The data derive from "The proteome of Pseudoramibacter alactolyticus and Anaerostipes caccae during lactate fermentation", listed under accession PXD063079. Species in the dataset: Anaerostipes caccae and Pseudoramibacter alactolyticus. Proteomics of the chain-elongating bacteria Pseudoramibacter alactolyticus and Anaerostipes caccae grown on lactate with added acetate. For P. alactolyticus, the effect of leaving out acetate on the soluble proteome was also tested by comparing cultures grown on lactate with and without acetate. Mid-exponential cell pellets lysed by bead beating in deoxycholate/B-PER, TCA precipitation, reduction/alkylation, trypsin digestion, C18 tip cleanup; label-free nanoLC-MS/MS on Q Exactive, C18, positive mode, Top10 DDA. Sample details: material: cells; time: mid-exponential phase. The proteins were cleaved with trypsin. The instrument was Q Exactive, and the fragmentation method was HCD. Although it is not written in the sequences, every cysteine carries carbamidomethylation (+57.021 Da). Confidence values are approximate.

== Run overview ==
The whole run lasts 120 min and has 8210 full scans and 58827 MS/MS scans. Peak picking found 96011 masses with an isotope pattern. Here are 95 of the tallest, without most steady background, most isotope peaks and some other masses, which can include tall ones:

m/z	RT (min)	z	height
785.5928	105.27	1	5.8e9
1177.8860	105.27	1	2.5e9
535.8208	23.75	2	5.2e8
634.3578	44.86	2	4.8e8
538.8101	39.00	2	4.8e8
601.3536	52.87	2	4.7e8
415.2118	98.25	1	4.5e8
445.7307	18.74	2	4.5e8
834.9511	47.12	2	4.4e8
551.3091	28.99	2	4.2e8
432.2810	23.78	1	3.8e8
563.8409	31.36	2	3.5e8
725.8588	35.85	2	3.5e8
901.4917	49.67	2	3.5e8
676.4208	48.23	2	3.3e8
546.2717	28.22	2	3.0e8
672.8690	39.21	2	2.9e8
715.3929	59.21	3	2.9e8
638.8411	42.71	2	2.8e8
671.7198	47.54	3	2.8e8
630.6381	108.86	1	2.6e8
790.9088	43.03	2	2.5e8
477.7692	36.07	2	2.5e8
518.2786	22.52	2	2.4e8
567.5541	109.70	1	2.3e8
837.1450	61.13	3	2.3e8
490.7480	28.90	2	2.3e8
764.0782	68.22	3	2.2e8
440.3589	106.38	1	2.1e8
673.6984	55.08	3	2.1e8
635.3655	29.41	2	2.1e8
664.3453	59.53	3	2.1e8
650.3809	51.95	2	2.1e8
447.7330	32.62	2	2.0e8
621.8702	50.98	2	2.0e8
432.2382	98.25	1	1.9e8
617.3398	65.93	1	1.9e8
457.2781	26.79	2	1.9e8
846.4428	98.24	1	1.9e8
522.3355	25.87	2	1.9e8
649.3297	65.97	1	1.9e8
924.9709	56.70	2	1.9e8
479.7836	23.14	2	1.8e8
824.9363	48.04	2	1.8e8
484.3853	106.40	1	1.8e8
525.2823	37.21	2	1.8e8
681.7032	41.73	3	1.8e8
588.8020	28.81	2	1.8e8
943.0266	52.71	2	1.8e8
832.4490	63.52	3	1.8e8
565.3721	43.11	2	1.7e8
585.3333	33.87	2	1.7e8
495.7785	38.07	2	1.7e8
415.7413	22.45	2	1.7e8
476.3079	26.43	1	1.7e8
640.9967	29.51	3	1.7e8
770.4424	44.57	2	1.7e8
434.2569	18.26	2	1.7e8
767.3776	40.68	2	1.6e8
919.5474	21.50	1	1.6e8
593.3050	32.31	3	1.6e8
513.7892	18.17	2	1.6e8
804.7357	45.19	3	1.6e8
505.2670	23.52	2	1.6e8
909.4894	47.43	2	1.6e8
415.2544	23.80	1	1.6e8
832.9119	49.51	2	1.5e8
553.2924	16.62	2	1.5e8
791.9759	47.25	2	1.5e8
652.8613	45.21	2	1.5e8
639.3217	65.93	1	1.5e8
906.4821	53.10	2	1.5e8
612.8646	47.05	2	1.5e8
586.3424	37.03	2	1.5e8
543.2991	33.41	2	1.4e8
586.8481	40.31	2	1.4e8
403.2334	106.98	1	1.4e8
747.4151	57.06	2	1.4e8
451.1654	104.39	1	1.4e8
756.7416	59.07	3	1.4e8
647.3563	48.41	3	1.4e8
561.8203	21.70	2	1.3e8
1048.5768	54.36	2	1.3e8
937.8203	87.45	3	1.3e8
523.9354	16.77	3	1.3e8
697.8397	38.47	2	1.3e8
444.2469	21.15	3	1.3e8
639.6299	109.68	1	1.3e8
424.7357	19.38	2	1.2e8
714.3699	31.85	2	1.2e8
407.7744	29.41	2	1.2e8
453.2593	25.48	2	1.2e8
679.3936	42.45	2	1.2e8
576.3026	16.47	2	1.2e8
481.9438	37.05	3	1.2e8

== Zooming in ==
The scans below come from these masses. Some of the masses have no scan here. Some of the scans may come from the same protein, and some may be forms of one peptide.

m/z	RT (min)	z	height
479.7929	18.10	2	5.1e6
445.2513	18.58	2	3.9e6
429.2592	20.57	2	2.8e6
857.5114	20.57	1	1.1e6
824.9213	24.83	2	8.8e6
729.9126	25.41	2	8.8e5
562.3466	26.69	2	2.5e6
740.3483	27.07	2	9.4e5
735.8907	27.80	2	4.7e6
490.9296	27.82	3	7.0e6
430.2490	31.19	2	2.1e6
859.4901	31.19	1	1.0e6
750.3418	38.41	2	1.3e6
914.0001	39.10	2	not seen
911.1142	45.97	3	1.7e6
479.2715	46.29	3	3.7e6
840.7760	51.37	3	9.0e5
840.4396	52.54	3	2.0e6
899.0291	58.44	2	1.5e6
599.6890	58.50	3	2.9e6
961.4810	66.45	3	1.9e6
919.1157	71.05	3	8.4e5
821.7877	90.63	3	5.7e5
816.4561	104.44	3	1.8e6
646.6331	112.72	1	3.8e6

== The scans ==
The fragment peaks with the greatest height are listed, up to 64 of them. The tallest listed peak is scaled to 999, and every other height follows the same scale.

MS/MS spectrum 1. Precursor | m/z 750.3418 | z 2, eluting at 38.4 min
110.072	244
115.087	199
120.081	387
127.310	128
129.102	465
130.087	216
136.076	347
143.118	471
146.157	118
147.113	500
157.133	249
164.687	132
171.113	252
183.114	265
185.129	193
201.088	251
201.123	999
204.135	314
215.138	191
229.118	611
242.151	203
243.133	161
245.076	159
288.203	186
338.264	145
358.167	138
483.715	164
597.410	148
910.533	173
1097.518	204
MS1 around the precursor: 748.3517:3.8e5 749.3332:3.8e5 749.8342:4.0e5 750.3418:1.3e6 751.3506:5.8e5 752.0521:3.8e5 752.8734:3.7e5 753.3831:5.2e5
Assigned peaks: no assignments
Possible identities: not identified

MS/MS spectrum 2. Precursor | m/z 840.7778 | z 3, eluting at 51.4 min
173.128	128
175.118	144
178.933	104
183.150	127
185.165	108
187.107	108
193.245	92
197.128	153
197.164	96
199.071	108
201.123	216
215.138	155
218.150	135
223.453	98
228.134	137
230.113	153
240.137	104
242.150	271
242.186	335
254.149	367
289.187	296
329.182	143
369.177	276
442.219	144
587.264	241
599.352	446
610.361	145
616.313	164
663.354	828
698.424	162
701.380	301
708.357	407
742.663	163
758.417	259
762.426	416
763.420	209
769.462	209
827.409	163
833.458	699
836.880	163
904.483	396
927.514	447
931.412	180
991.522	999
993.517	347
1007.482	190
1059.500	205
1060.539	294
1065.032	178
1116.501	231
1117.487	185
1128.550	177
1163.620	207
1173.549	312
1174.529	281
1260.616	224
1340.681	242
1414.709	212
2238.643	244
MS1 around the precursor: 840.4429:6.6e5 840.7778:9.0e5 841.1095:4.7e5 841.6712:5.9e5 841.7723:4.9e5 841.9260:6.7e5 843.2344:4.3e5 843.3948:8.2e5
Assigned peaks:
m/z 218.15: y2 +AK
m/z 289.19: y3 +A
m/z 663.35: y7
m/z 762.43: y8 +V
m/z 833.46: y9 +A
m/z 904.48: y10 +A
m/z 991.52: y11 +S
m/z 242.19: b2 +KI
m/z 610.36: b6
m/z 1059.50: b11
m/z 1414.71: b15
m/z 201.12: y2-NH3
m/z 599.35: y7-CH4SO
m/z 698.42: y8-CH4SO
m/z 769.46: y9-CH4SO
m/z 228.13: int. AVG
m/z 230.11: int. SAA
m/z 242.15: int. AAV
m/z 254.15: int. PGV
m/z 329.18: int. GISA
m/z 369.18: int. PGVD
Possible identities:
1. KIPGVDMSSGSLGQGISAAVGM[+15.9949]AVAAK selected as M+2 (confidence 90%)
Protein: Transketolase, thiamine diphosphate binding domain protein (ANACAC_01052, B0MBN1, Anaerostipes caccae)

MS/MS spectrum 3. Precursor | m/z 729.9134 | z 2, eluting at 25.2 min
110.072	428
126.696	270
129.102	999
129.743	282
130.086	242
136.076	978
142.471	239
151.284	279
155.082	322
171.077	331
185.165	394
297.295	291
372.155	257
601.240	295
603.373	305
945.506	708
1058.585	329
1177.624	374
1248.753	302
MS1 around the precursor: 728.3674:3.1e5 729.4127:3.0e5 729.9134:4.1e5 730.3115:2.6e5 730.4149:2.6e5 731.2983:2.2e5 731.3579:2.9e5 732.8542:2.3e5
Assigned peaks: no assignments
Possible identities: no peptide assigned

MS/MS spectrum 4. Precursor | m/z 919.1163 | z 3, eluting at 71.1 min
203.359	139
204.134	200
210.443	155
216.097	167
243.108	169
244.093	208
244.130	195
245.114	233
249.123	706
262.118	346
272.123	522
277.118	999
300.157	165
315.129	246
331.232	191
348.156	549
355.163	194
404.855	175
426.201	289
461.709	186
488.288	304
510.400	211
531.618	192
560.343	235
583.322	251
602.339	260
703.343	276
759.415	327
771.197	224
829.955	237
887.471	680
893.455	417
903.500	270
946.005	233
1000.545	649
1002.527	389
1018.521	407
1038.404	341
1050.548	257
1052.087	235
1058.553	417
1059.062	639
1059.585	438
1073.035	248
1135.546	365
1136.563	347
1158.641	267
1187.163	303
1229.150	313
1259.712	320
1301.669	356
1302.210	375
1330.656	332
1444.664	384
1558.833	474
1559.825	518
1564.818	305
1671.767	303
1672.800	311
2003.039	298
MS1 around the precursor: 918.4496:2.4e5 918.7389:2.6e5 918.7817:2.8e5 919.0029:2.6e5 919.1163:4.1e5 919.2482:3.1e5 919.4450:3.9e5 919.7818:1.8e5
Assigned peaks:
m/z 331.23: y3 +ALK
m/z 759.42: y7
m/z 1135.55: y10 +NFD
m/z 1444.66: y13 +DGH
m/z 1671.77: y15 +NI
m/z 1073.04: y19^2
m/z 277.12: b2 +FE
m/z 348.16: b3 +A
m/z 249.12: a2
Possible identities:
1. FEAFNFNVINIDGHNFDEIADALK selected as M+2 (confidence 90%)
Protein: Transketolase, thiamine diphosphate binding domain protein (ANACAC_01052, B0MBN1, Anaerostipes caccae)

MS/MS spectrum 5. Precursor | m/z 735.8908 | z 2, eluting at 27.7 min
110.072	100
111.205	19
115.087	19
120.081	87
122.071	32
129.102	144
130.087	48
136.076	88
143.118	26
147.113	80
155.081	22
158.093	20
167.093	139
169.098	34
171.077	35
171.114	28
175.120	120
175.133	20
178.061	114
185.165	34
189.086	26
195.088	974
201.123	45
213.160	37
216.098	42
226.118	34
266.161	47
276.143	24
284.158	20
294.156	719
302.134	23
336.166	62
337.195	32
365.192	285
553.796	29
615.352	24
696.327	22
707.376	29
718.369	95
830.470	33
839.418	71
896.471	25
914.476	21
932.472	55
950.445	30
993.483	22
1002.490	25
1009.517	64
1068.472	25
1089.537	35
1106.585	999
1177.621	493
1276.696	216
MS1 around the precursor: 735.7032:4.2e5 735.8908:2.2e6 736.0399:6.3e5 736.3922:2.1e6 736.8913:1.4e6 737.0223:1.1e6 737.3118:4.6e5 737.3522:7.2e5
Assigned peaks:
m/z 175.12: y1 +R
m/z 839.42: y7
m/z 1009.52: y9 +GL
m/z 1106.59: y10 +P
m/z 553.80: y10^2
m/z 1177.62: y11 +A
m/z 1276.70: y12 +V
m/z 707.38: y13^2 +H
m/z 195.09: b2 +GH
m/z 294.16: b3 +V
m/z 365.19: b4 +A
m/z 158.09: y1-NH3
m/z 276.14: b3-H2O
m/z 167.09: a2
m/z 266.16: a3
m/z 143.12: int. VA-CO
m/z 155.08: int. PG
m/z 169.10: int. AP
m/z 171.08: int. ST-H2O
m/z 171.11: int. VA
m/z 189.09: int. ST
m/z 226.12: int. APG
m/z 110.07: imm(H)
m/z 136.08: imm(Y)
Possible identities:
1. GHVAPGLYSTLAER (confidence 99%)
Protein: Transketolase, thiamine diphosphate binding domain protein (ANACAC_01052, B0MBN1, Anaerostipes caccae)

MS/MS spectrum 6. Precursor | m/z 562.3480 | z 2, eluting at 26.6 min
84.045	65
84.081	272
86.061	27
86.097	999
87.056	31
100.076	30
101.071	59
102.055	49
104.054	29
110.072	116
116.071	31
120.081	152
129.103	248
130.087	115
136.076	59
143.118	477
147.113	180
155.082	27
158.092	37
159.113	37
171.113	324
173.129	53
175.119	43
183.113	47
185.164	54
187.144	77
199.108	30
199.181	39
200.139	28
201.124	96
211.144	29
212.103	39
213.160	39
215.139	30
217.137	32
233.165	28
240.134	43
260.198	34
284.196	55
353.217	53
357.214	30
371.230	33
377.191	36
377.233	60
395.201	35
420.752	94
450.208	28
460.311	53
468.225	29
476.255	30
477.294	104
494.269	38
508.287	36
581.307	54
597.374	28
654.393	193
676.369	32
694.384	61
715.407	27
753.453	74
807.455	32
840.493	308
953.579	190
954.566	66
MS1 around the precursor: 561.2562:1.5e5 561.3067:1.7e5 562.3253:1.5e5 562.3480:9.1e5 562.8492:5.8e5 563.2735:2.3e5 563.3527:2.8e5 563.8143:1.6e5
Assigned peaks:
m/z 147.11: y1 +K
m/z 260.20: y2 +L
m/z 460.31: y4 +SI
m/z 597.37: y5 +H
m/z 654.39: y6 +G
m/z 753.45: y7 +V
m/z 377.23: y7^2
m/z 840.49: y8 +S
m/z 420.75: y8^2
m/z 953.58: y9 +I
m/z 477.29: y9^2
m/z 171.11: b2 +AV
m/z 284.20: b3 +I
m/z 371.23: b4 +S
m/z 129.10: y1-H2O
m/z 130.09: y1-NH3
m/z 353.22: b4-H2O
m/z 143.12: a2
m/z 173.13: int. IS-CO
m/z 183.11: int. IS-H2O
m/z 185.16: int. VI-CO
m/z 201.12: int. IS
m/z 213.16: int. VI
m/z 357.21: int. ISVG
m/z 395.20: int. GHSI
m/z 84.08: imm(K-NH3)
m/z 86.10: imm(L/I)
m/z 110.07: imm(H)
Possible identities:
1. AVISVGHSILK (confidence 99%)
Protein: N-acetylmuramoyl-L-alanine amidase (ANACAC_03083, B0MHX1, Anaerostipes caccae)

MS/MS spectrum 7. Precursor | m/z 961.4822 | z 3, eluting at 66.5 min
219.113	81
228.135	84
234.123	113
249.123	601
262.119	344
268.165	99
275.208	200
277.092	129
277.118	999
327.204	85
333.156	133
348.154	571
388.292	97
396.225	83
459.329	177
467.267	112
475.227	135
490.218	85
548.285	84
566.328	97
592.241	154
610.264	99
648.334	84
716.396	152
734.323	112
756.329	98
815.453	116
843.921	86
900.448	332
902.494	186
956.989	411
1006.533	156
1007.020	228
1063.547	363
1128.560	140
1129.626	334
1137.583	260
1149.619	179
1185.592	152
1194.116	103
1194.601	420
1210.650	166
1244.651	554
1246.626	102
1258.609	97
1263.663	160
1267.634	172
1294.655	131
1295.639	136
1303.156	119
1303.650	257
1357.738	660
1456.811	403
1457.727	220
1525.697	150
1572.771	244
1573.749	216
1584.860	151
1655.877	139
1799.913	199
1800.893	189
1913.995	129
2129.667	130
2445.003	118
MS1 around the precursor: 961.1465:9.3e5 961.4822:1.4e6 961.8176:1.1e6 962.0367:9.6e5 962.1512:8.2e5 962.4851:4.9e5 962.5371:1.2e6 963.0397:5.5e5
Assigned peaks:
m/z 275.21: y2 +KK
m/z 388.29: y3 +L
m/z 459.33: y4 +A
m/z 1149.62: y10
m/z 1263.66: y11 +N
m/z 1457.73: y13 +GH
m/z 1572.77: y14 +D
m/z 1799.91: y16 +NI
m/z 900.45: y16^2
m/z 956.99: y17^2 +I
m/z 1006.53: y18^2 +V
m/z 1063.55: y19^2 +N
m/z 1194.12: y21^2 +NF
m/z 1267.63: y22^2 +F
m/z 1303.16: y23^2 +A
m/z 277.12: b2 +FE
m/z 348.15: b3 +A
m/z 756.33: b6 +FNF
m/z 1246.63: y11-NH3
m/z 1128.56: y20-NH3^2
m/z 1185.59: y21-NH3^2
m/z 1258.61: y22-H2O^2
m/z 1294.66: y23-NH3^2
m/z 592.24: b5-NH3
m/z 249.12: a2
m/z 219.11: int. AF
m/z 228.14: int. IN
m/z 234.12: int. FN-CO
m/z 262.12: int. FN
m/z 327.20: int. NVI
m/z 333.16: int. AFN
m/z 475.23: int. NFNV
m/z 1303.65: y23^2 M+1
Possible identities:
1. FEAFNFNVINIDGHNFDEIADALKK selected as M+1 (confidence 99%)
Protein: Transketolase, thiamine diphosphate binding domain protein (ANACAC_01052, B0MBN1, Anaerostipes caccae)

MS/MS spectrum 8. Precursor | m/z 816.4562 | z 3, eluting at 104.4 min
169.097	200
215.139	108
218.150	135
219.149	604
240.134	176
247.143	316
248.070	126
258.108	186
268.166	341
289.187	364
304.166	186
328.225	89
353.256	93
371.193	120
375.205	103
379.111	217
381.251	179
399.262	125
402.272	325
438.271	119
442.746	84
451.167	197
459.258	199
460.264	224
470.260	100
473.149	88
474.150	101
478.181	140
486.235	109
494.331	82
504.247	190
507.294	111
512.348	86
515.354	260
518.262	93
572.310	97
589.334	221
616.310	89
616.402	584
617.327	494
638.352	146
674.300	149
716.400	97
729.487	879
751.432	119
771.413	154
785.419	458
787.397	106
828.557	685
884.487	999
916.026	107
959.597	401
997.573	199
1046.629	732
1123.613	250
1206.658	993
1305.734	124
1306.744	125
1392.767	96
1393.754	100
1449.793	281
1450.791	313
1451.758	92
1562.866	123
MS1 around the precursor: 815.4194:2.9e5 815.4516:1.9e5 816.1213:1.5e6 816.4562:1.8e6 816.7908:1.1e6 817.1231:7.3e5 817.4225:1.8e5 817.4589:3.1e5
Assigned peaks:
m/z 218.15: y2 +AK
m/z 289.19: y3 +A
m/z 402.27: y4 +L
m/z 515.35: y5 +I
m/z 616.40: y6 +T
m/z 729.49: y7 +I
m/z 828.56: y8 +V
m/z 959.60: y9 +M
m/z 1046.63: y10 +S
m/z 1206.66: y11 +C
m/z 1305.73: y12 +V
m/z 1392.77: y13 +S
m/z 1449.79: y14 +G
m/z 1562.87: y15 +I
m/z 247.14: b2 +FV
m/z 304.17: b3 +G
m/z 375.21: b4 +A
m/z 504.25: b5 +E
m/z 617.33: b6 +L
m/z 785.42: b8 +PA
m/z 884.49: b9 +V
m/z 997.57: b10 +I
m/z 486.24: b5-H2O
m/z 1123.61: b12-H2O
m/z 219.15: a2
m/z 589.33: a6
m/z 169.10: int. PA
m/z 215.14: int. IT
m/z 248.07: int. CS
m/z 258.11: int. GAE
m/z 268.17: int. PAV
m/z 328.23: int. ITI
m/z 371.19: int. GAEL
m/z 379.11: int. CSM
m/z 381.25: int. LPAV
m/z 399.26: int. TILA
m/z 438.27: int. PAVIG
m/z 478.18: int. VCSM
m/z 1306.74: y12 M+1
m/z 1450.79: y14 M+1
Possible identities:
1. FVGAELPAVIGSVCSMVITILAAK selected as M+1 (confidence 99%)
Protein: L-lactate permease (ANACAC_01343, B0MCQ1, Anaerostipes caccae)

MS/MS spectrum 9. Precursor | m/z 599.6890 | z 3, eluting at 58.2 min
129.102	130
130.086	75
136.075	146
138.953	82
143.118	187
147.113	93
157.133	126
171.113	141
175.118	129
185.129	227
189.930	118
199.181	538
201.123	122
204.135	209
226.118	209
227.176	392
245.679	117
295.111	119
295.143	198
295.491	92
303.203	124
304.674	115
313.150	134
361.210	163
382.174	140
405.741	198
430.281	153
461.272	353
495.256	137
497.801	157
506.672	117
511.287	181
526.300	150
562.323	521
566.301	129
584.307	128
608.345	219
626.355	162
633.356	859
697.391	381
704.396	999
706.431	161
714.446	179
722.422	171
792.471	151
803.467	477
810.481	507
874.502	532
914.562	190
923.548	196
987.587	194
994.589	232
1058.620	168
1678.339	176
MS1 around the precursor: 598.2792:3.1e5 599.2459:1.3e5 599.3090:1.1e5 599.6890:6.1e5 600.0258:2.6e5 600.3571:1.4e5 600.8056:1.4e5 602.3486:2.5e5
Assigned peaks:
m/z 147.11: y1 +K
m/z 204.14: y2 +G
m/z 303.20: y3 +V
m/z 461.27: y5 +GT
m/z 562.32: y6 +T
m/z 633.36: y7 +A
m/z 704.40: y8 +A
m/z 803.47: y9 +V
m/z 874.50: y10 +A
m/z 987.59: y11 +I
m/z 1058.62: y12 +A
m/z 227.18: b2 +II
m/z 626.36: b6
m/z 810.48: b8 +IA
m/z 923.55: b9 +I
m/z 994.59: b10 +A
m/z 129.10: y1-H2O
m/z 130.09: y1-NH3
m/z 608.35: b6-H2O
m/z 792.47: b8-H2O
m/z 199.18: a2
m/z 143.12: int. AV-CO
m/z 157.13: int. IA-CO
m/z 171.11: int. AV
m/z 185.13: int. IA
m/z 201.12: int. IS
m/z 226.12: int. PQ
m/z 295.14: int. SPQ-H2O
m/z 313.15: int. SPQ
Possible identities:
1. IISPQSIAIAVAATGTVGK (confidence 99%)
Protein: L-lactate permease (ANACAC_01343, B0MCQ1, Anaerostipes caccae)

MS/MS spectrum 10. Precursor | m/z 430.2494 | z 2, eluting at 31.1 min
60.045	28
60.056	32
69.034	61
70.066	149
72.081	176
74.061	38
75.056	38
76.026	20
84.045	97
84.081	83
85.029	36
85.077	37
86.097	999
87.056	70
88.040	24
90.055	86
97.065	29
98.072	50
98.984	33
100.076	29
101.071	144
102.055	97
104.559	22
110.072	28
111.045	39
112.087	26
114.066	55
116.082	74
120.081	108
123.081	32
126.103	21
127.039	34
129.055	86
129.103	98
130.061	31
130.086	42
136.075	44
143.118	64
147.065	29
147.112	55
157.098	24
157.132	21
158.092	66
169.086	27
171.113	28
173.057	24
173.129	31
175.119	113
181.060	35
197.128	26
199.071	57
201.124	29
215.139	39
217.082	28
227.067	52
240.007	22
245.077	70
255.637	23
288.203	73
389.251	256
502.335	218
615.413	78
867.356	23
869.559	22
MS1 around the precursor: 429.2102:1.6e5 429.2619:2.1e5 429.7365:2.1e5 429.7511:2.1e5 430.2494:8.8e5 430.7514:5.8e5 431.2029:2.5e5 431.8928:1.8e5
Assigned peaks:
m/z 175.12: y1 +R
m/z 288.20: y2 +L
m/z 389.25: y3 +T
m/z 502.34: y4 +L
m/z 615.41: y5 +L
m/z 245.08: b2 +ED
m/z 158.09: y1-NH3
m/z 227.07: b2-H2O
m/z 102.06: a1
m/z 217.08: a2
m/z 197.13: int. LT-H2O
m/z 215.14: int. LT
m/z 74.06: imm(T)
m/z 84.05: imm(E-H2O)
m/z 86.10: imm(L/I)
m/z 88.04: imm(D)
m/z 112.09: imm(R-NH3)
Possible identities:
1. EDLLTLR (confidence 99%)
Protein: Transketolase, thiamine diphosphate binding domain protein (ANACAC_01052, B0MBN1, Anaerostipes caccae)

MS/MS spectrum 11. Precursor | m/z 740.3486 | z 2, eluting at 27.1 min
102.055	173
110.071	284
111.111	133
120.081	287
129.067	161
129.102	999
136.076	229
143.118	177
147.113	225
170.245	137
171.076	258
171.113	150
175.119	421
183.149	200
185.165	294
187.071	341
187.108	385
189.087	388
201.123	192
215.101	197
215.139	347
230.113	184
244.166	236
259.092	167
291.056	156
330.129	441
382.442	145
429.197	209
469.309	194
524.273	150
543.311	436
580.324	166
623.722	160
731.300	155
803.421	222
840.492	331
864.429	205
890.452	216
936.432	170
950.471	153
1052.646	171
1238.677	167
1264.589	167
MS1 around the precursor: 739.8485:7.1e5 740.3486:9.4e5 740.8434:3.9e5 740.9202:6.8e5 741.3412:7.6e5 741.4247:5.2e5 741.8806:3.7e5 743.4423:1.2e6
Assigned peaks:
m/z 147.11: y1 +K
m/z 543.31: y5
m/z 803.42: y7 +PY
m/z 890.45: y8 +S
m/z 1264.59: y11 +DVC
m/z 215.10: b2 +VD
m/z 330.13: b3 +D
m/z 429.20: b4 +V
m/z 129.10: y1-H2O
m/z 201.12: y2-NH3
m/z 187.11: a2
m/z 136.08: imm(Y)
Possible identities:
1. VDDVCSPYPIDAK selected as M+1 (confidence 99%)
Protein: Transketolase, thiamine diphosphate binding domain protein (ANACAC_01052, B0MBN1, Anaerostipes caccae)

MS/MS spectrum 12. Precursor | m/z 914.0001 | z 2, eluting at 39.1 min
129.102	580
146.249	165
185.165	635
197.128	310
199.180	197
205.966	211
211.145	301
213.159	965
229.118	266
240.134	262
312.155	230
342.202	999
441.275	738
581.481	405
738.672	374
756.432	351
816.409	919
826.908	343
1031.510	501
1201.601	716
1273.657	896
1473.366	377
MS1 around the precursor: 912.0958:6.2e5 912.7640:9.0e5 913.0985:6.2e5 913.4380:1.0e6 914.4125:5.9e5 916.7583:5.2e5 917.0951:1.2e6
Assigned peaks: no assignments
Possible identities: unassigned

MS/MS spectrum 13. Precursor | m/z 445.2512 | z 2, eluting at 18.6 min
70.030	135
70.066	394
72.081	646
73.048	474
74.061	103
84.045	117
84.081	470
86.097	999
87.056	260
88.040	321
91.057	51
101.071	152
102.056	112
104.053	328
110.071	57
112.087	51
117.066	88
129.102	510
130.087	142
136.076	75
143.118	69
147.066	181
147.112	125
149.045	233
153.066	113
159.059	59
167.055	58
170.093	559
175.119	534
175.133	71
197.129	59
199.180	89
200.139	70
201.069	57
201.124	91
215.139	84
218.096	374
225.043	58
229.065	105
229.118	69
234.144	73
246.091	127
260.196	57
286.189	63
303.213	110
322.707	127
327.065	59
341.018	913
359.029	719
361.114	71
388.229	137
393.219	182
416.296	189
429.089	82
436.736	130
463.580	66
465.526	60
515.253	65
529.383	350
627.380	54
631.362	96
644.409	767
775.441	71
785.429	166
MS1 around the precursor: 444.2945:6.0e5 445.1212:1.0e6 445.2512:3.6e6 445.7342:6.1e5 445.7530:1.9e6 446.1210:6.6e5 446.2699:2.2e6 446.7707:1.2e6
Assigned peaks:
m/z 175.12: y1 +R
m/z 303.21: y2 +K
m/z 416.30: y3 +I
m/z 529.38: y4 +L
m/z 644.41: y5 +D
m/z 322.71: y5^2
m/z 775.44: y6 +M
m/z 388.23: y6^2
m/z 246.09: b2 +NM
m/z 361.11: b3 +D
m/z 286.19: y2-NH3
m/z 627.38: y5-NH3
m/z 229.07: b2-NH3
m/z 87.06: a1
m/z 218.10: a2
m/z 436.74: precursor-NH3^2
m/z 84.08: imm(K-NH3)
m/z 86.10: imm(L/I)
m/z 88.04: imm(D)
m/z 104.05: imm(M)
m/z 112.09: imm(R-NH3)
Possible identities:
1. NMDLIKR (confidence 99%)
Protein: L-lactate permease (ANACAC_01343, B0MCQ1, Anaerostipes caccae)

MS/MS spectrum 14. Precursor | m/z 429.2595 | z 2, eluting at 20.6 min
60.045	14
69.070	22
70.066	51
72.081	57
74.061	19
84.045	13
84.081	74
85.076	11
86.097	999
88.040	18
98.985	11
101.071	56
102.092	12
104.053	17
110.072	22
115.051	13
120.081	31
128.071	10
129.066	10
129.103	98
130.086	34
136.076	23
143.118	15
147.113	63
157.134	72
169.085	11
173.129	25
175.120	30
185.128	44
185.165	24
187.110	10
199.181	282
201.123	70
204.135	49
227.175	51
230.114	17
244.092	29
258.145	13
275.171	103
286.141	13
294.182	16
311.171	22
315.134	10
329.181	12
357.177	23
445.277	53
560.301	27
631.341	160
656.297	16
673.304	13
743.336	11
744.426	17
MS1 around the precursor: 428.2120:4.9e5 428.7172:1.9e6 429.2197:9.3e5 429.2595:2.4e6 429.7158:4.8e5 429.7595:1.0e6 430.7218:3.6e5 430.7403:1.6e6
Assigned peaks:
m/z 147.11: y1 +K
m/z 204.14: y2 +G
m/z 275.17: y3 +A
m/z 445.28: y5 +GI
m/z 560.30: y6 +D
m/z 631.34: y7 +A
m/z 744.43: y8 +I
m/z 227.18: b2 +LI
m/z 129.10: y1-H2O
m/z 130.09: y1-NH3
m/z 187.11: y2-NH3
m/z 258.15: y3-NH3
m/z 199.18: a2
m/z 101.07: int. AG-CO
m/z 129.07: int. AG
m/z 157.13: int. IA-CO
m/z 185.13: int. IA
m/z 244.09: int. ADG
m/z 286.14: int. DGI
m/z 357.18: int. IADG
m/z 84.08: imm(K-NH3)
m/z 86.10: imm(L/I)
m/z 88.04: imm(D)
Possible identities:
1. LIADGIAGK (confidence 99%)
Protein: N-acetylmuramoyl-L-alanine amidase (ANACAC_03083, B0MHX1, Anaerostipes caccae)

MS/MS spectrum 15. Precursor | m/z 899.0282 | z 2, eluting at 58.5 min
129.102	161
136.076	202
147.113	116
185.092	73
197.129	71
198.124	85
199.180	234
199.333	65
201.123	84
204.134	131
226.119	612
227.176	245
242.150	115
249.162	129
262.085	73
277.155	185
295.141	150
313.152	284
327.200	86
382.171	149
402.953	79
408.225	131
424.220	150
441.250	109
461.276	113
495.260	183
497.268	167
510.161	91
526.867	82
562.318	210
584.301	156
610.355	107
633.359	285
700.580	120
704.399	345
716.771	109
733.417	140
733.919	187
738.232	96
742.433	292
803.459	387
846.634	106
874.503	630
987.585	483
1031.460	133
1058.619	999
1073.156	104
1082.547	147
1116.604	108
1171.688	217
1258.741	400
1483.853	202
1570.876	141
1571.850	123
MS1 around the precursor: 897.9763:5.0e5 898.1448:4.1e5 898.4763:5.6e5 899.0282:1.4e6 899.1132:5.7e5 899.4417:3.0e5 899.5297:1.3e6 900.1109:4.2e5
The same neutral mass as scan 9, at another charge and at about the same time. The peaks in common include that scan's y5, y6, y7, y8, y9, y10, y11 and y12.
Assigned peaks:
m/z 147.11: y1 +K
m/z 204.13: y2 +G
m/z 461.28: y5 +GTV
m/z 562.32: y6 +T
m/z 633.36: y7 +A
m/z 704.40: y8 +A
m/z 803.46: y9 +V
m/z 874.50: y10 +A
m/z 987.59: y11 +I
m/z 1058.62: y12 +A
m/z 1171.69: y13 +I
m/z 1258.74: y14 +S
m/z 1483.85: y16 +PQ
m/z 742.43: y16^2
m/z 1570.88: y17 +S
m/z 227.18: b2 +II
m/z 129.10: y1-H2O
m/z 733.42: y16-H2O^2
m/z 733.92: y16-NH3^2
m/z 199.18: a2
m/z 185.09: int. SP
m/z 198.12: int. PQ-CO
m/z 201.12: int. IS
m/z 226.12: int. PQ
m/z 242.15: int. AVA
m/z 295.14: int. SPQ-H2O
m/z 313.15: int. SPQ
m/z 610.36: int. PQSIAI
Possible identities:
1. IISPQSIAIAVAATGTVGK (confidence 99%)
Protein: L-lactate permease (ANACAC_01343, B0MCQ1, Anaerostipes caccae)

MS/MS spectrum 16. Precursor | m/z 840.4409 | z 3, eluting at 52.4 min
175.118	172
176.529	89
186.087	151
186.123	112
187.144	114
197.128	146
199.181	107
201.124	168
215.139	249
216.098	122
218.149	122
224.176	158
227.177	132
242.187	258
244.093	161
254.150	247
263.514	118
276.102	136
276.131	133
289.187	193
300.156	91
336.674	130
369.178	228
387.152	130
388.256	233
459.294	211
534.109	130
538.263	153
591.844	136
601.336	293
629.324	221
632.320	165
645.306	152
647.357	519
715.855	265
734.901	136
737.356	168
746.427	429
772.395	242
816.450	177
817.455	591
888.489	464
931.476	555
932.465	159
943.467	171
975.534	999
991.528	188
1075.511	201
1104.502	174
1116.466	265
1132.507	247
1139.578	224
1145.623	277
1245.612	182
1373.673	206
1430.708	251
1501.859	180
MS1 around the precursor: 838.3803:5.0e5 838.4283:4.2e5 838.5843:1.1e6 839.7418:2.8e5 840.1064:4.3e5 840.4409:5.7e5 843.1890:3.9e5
Assigned peaks:
m/z 218.15: y2 +AK
m/z 289.19: y3 +A
m/z 388.26: y4 +V
m/z 459.29: y5 +A
m/z 647.36: y7 +GM
m/z 746.43: y8 +V
m/z 817.46: y9 +A
m/z 888.49: y10 +A
m/z 975.53: y11 +S
m/z 1145.62: y13 +GI
m/z 242.19: b2 +KI
m/z 1075.51: b11
m/z 538.26: b11^2
m/z 1245.61: b13 +LG
m/z 1373.67: b14 +Q
m/z 1430.71: b15 +G
m/z 715.86: b15^2
m/z 772.40: b16^2 +I
m/z 201.12: y2-NH3
m/z 224.18: b2-H2O
m/z 186.09: int. GQ
Possible identities:
1. KIP[+15.9949]GVDMSSGSLGQGISAAVGMAVAAK selected as M+1 (confidence 50%)
2. KIPGVDM[+15.9949]SSGSLGQGISAAVGMAVAAK selected as M+1 (confidence 45%)
The doubt is over which residue is modified.
Protein: Transketolase, thiamine diphosphate binding domain protein (ANACAC_01052, B0MBN1, Anaerostipes caccae)

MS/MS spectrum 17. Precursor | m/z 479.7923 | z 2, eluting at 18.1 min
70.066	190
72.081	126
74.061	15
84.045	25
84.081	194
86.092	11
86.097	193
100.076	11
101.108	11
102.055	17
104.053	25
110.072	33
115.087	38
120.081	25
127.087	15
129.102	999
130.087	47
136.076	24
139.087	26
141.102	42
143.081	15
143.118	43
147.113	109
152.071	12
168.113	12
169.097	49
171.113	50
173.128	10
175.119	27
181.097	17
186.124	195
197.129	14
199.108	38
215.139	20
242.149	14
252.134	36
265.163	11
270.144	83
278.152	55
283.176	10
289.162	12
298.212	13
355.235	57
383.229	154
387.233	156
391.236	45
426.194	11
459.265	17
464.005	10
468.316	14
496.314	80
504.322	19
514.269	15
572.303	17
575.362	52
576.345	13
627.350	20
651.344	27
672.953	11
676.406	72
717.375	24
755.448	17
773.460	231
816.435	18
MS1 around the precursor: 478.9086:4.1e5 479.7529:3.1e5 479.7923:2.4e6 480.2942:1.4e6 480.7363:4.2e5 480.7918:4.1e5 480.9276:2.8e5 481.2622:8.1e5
Assigned peaks:
m/z 147.11: y1 +K
m/z 278.15: y2 +M
m/z 391.24: y3 +I
m/z 504.32: y4 +I
m/z 575.36: y5 +A
m/z 676.41: y6 +T
m/z 773.46: y7 +P
m/z 387.23: y7^2
m/z 186.12: b2 +GK
m/z 283.18: b3 +P
m/z 129.10: y1-H2O
m/z 130.09: y1-NH3
m/z 755.45: y7-H2O
m/z 168.11: b2-H2O
m/z 169.10: b2-NH3
m/z 265.16: b3-H2O
m/z 252.13: int. PTA-H2O
m/z 270.14: int. PTA
m/z 298.21: int. AII
m/z 383.23: int. PTAI
m/z 496.31: int. PTAII
m/z 627.35: int. PTAIIM
m/z 70.07: imm(P)
m/z 74.06: imm(T)
m/z 84.08: imm(K-NH3)
m/z 86.10: imm(L/I)
m/z 101.11: imm(K)
m/z 104.05: imm(M)
Possible identities:
1. GKPTAIIMK (confidence 99%)
Protein: Transketolase, thiamine diphosphate binding domain protein (ANACAC_01052, B0MBN1, Anaerostipes caccae)

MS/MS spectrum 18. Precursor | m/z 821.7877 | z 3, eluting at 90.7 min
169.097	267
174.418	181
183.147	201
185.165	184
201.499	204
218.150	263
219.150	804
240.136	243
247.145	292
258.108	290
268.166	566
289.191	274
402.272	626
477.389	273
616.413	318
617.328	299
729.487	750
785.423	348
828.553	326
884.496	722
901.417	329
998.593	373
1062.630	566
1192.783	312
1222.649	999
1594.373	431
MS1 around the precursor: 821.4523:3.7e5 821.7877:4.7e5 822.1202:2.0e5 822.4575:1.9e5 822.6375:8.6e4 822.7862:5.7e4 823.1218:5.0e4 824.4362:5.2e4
Assigned peaks:
m/z 218.15: y2 +AK
m/z 289.19: y3 +A
m/z 402.27: y4 +L
m/z 616.41: y6 +TI
m/z 729.49: y7 +I
m/z 828.55: y8 +V
m/z 1062.63: y10 +SM[+15.9949]
m/z 1222.65: y11 +C
m/z 247.15: b2 +FV
m/z 617.33: b6
m/z 785.42: b8 +PA
m/z 884.50: b9 +V
m/z 219.15: a2
m/z 169.10: int. PA
m/z 258.11: int. GAE
m/z 268.17: int. PAV
Possible identities:
1. FVGAELPAVIGSVCSM[+15.9949]VITILAAK selected as M+1 (confidence 99%)
Protein: L-lactate permease (ANACAC_01343, B0MCQ1, Anaerostipes caccae)

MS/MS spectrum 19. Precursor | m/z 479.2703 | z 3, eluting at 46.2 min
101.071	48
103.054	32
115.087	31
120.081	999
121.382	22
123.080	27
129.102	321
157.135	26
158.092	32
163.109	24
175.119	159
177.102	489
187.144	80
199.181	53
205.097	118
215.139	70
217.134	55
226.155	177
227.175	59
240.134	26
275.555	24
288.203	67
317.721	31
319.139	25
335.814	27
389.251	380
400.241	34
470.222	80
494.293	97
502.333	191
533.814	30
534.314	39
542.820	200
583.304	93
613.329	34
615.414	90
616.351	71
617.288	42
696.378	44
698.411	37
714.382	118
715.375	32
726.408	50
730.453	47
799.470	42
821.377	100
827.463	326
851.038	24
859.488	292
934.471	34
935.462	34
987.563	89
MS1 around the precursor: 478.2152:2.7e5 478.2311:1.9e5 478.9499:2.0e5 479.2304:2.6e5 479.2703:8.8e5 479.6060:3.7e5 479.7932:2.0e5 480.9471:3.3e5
Against scan 10, this peptide measures about 576.30 Da heavier. The peaks in common include that scan's y1, y2, y3, y4 and y5. Shifted by that mass: that scan's b2 to 821.38 (b7 here).
Assigned peaks:
m/z 175.12: y1 +R
m/z 288.20: y2 +L
m/z 389.25: y3 +T
m/z 502.33: y4 +L
m/z 615.41: y5 +L
m/z 730.45: y6 +D
m/z 859.49: y7 +E
m/z 494.29: y8^2 +K
m/z 542.82: y9^2 +P
m/z 616.35: y10^2 +F
m/z 205.10: b2 +GF
m/z 821.38: b7
m/z 934.47: b8 +L
m/z 158.09: y1-NH3
m/z 533.81: y9-H2O^2
m/z 534.31: y9-NH3^2
m/z 177.10: a2
m/z 187.14: int. LT-CO
m/z 199.18: int. LL-CO
m/z 215.14: int. LT
m/z 226.16: int. PK
m/z 227.18: int. LL
m/z 470.22: int. PKED
m/z 583.30: int. PKEDL
m/z 120.08: imm(F)
Possible identities:
1. GFFPKEDLLTLR (confidence 99%)
Protein: Transketolase, thiamine diphosphate binding domain protein (ANACAC_01052, B0MBN1, Anaerostipes caccae)

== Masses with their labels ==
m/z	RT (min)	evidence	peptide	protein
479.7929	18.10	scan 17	GKPTAIIMK	Transketolase, thiamine diphosphate binding domain protein (B0MBN1)
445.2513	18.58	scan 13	NMDLIKR	L-lactate permease (B0MCQ1)
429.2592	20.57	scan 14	LIADGIAGK	N-acetylmuramoyl-L-alanine amidase (B0MHX1)
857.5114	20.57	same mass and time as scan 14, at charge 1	LIADGIAGK	N-acetylmuramoyl-L-alanine amidase (B0MHX1)
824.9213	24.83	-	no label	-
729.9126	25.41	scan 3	no label	-
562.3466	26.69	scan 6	AVISVGHSILK	N-acetylmuramoyl-L-alanine amidase (B0MHX1)
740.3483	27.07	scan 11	VDDVCSPYPIDAK selected as M+1	Transketolase, thiamine diphosphate binding domain protein (B0MBN1)
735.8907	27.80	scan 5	GHVAPGLYSTLAER	Transketolase, thiamine diphosphate binding domain protein (B0MBN1)
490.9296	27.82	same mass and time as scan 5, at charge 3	GHVAPGLYSTLAER	Transketolase, thiamine diphosphate binding domain protein (B0MBN1)
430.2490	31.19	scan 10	EDLLTLR	Transketolase, thiamine diphosphate binding domain protein (B0MBN1)
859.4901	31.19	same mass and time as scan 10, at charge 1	EDLLTLR	Transketolase, thiamine diphosphate binding domain protein (B0MBN1)
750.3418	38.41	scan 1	no label	-
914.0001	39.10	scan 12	no label	-
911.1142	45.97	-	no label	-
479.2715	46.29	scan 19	GFFPKEDLLTLR	Transketolase, thiamine diphosphate binding domain protein (B0MBN1)
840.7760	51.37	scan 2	KIPGVDMSSGSLGQGISAAVGM[+15.9949]AVAAK selected as M+2	Transketolase, thiamine diphosphate binding domain protein (B0MBN1)
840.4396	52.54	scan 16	KIP[+15.9949]GVDMSSGSLGQGISAAVGMAVAAK selected as M+1 (site uncertain)	Transketolase, thiamine diphosphate binding domain protein (B0MBN1)
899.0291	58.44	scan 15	IISPQSIAIAVAATGTVGK	L-lactate permease (B0MCQ1)
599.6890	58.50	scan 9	IISPQSIAIAVAATGTVGK	L-lactate permease (B0MCQ1)
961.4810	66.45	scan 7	FEAFNFNVINIDGHNFDEIADALKK selected as M+1	Transketolase, thiamine diphosphate binding domain protein (B0MBN1)
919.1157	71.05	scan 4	FEAFNFNVINIDGHNFDEIADALK selected as M+2	Transketolase, thiamine diphosphate binding domain protein (B0MBN1)
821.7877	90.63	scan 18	FVGAELPAVIGSVCSM[+15.9949]VITILAAK selected as M+1	L-lactate permease (B0MCQ1)
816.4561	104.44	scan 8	FVGAELPAVIGSVCSMVITILAAK selected as M+1	L-lactate permease (B0MCQ1)
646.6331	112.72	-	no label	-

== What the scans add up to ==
- Scans 2, 4, 5, 7, 10, 11, 16, 17 and 19: 8 peptides of Transketolase, thiamine diphosphate binding domain protein (ANACAC_01052, B0MBN1, Anaerostipes caccae). These scans cover residues 67-92, 106-132, 184-221 and 227-235 of its 273 residues.
- Scans 6 and 14: 2 peptides of N-acetylmuramoyl-L-alanine amidase (ANACAC_03083, B0MHX1, Anaerostipes caccae). These scans cover residues 4-14 and 167-175 of its 175 residues.
- Scans 8, 9, 13, 15 and 18: 3 peptides of L-lactate permease (ANACAC_01343, B0MCQ1, Anaerostipes caccae). These scans cover residues 86-92, 232-255 and 467-485 of its 515 residues.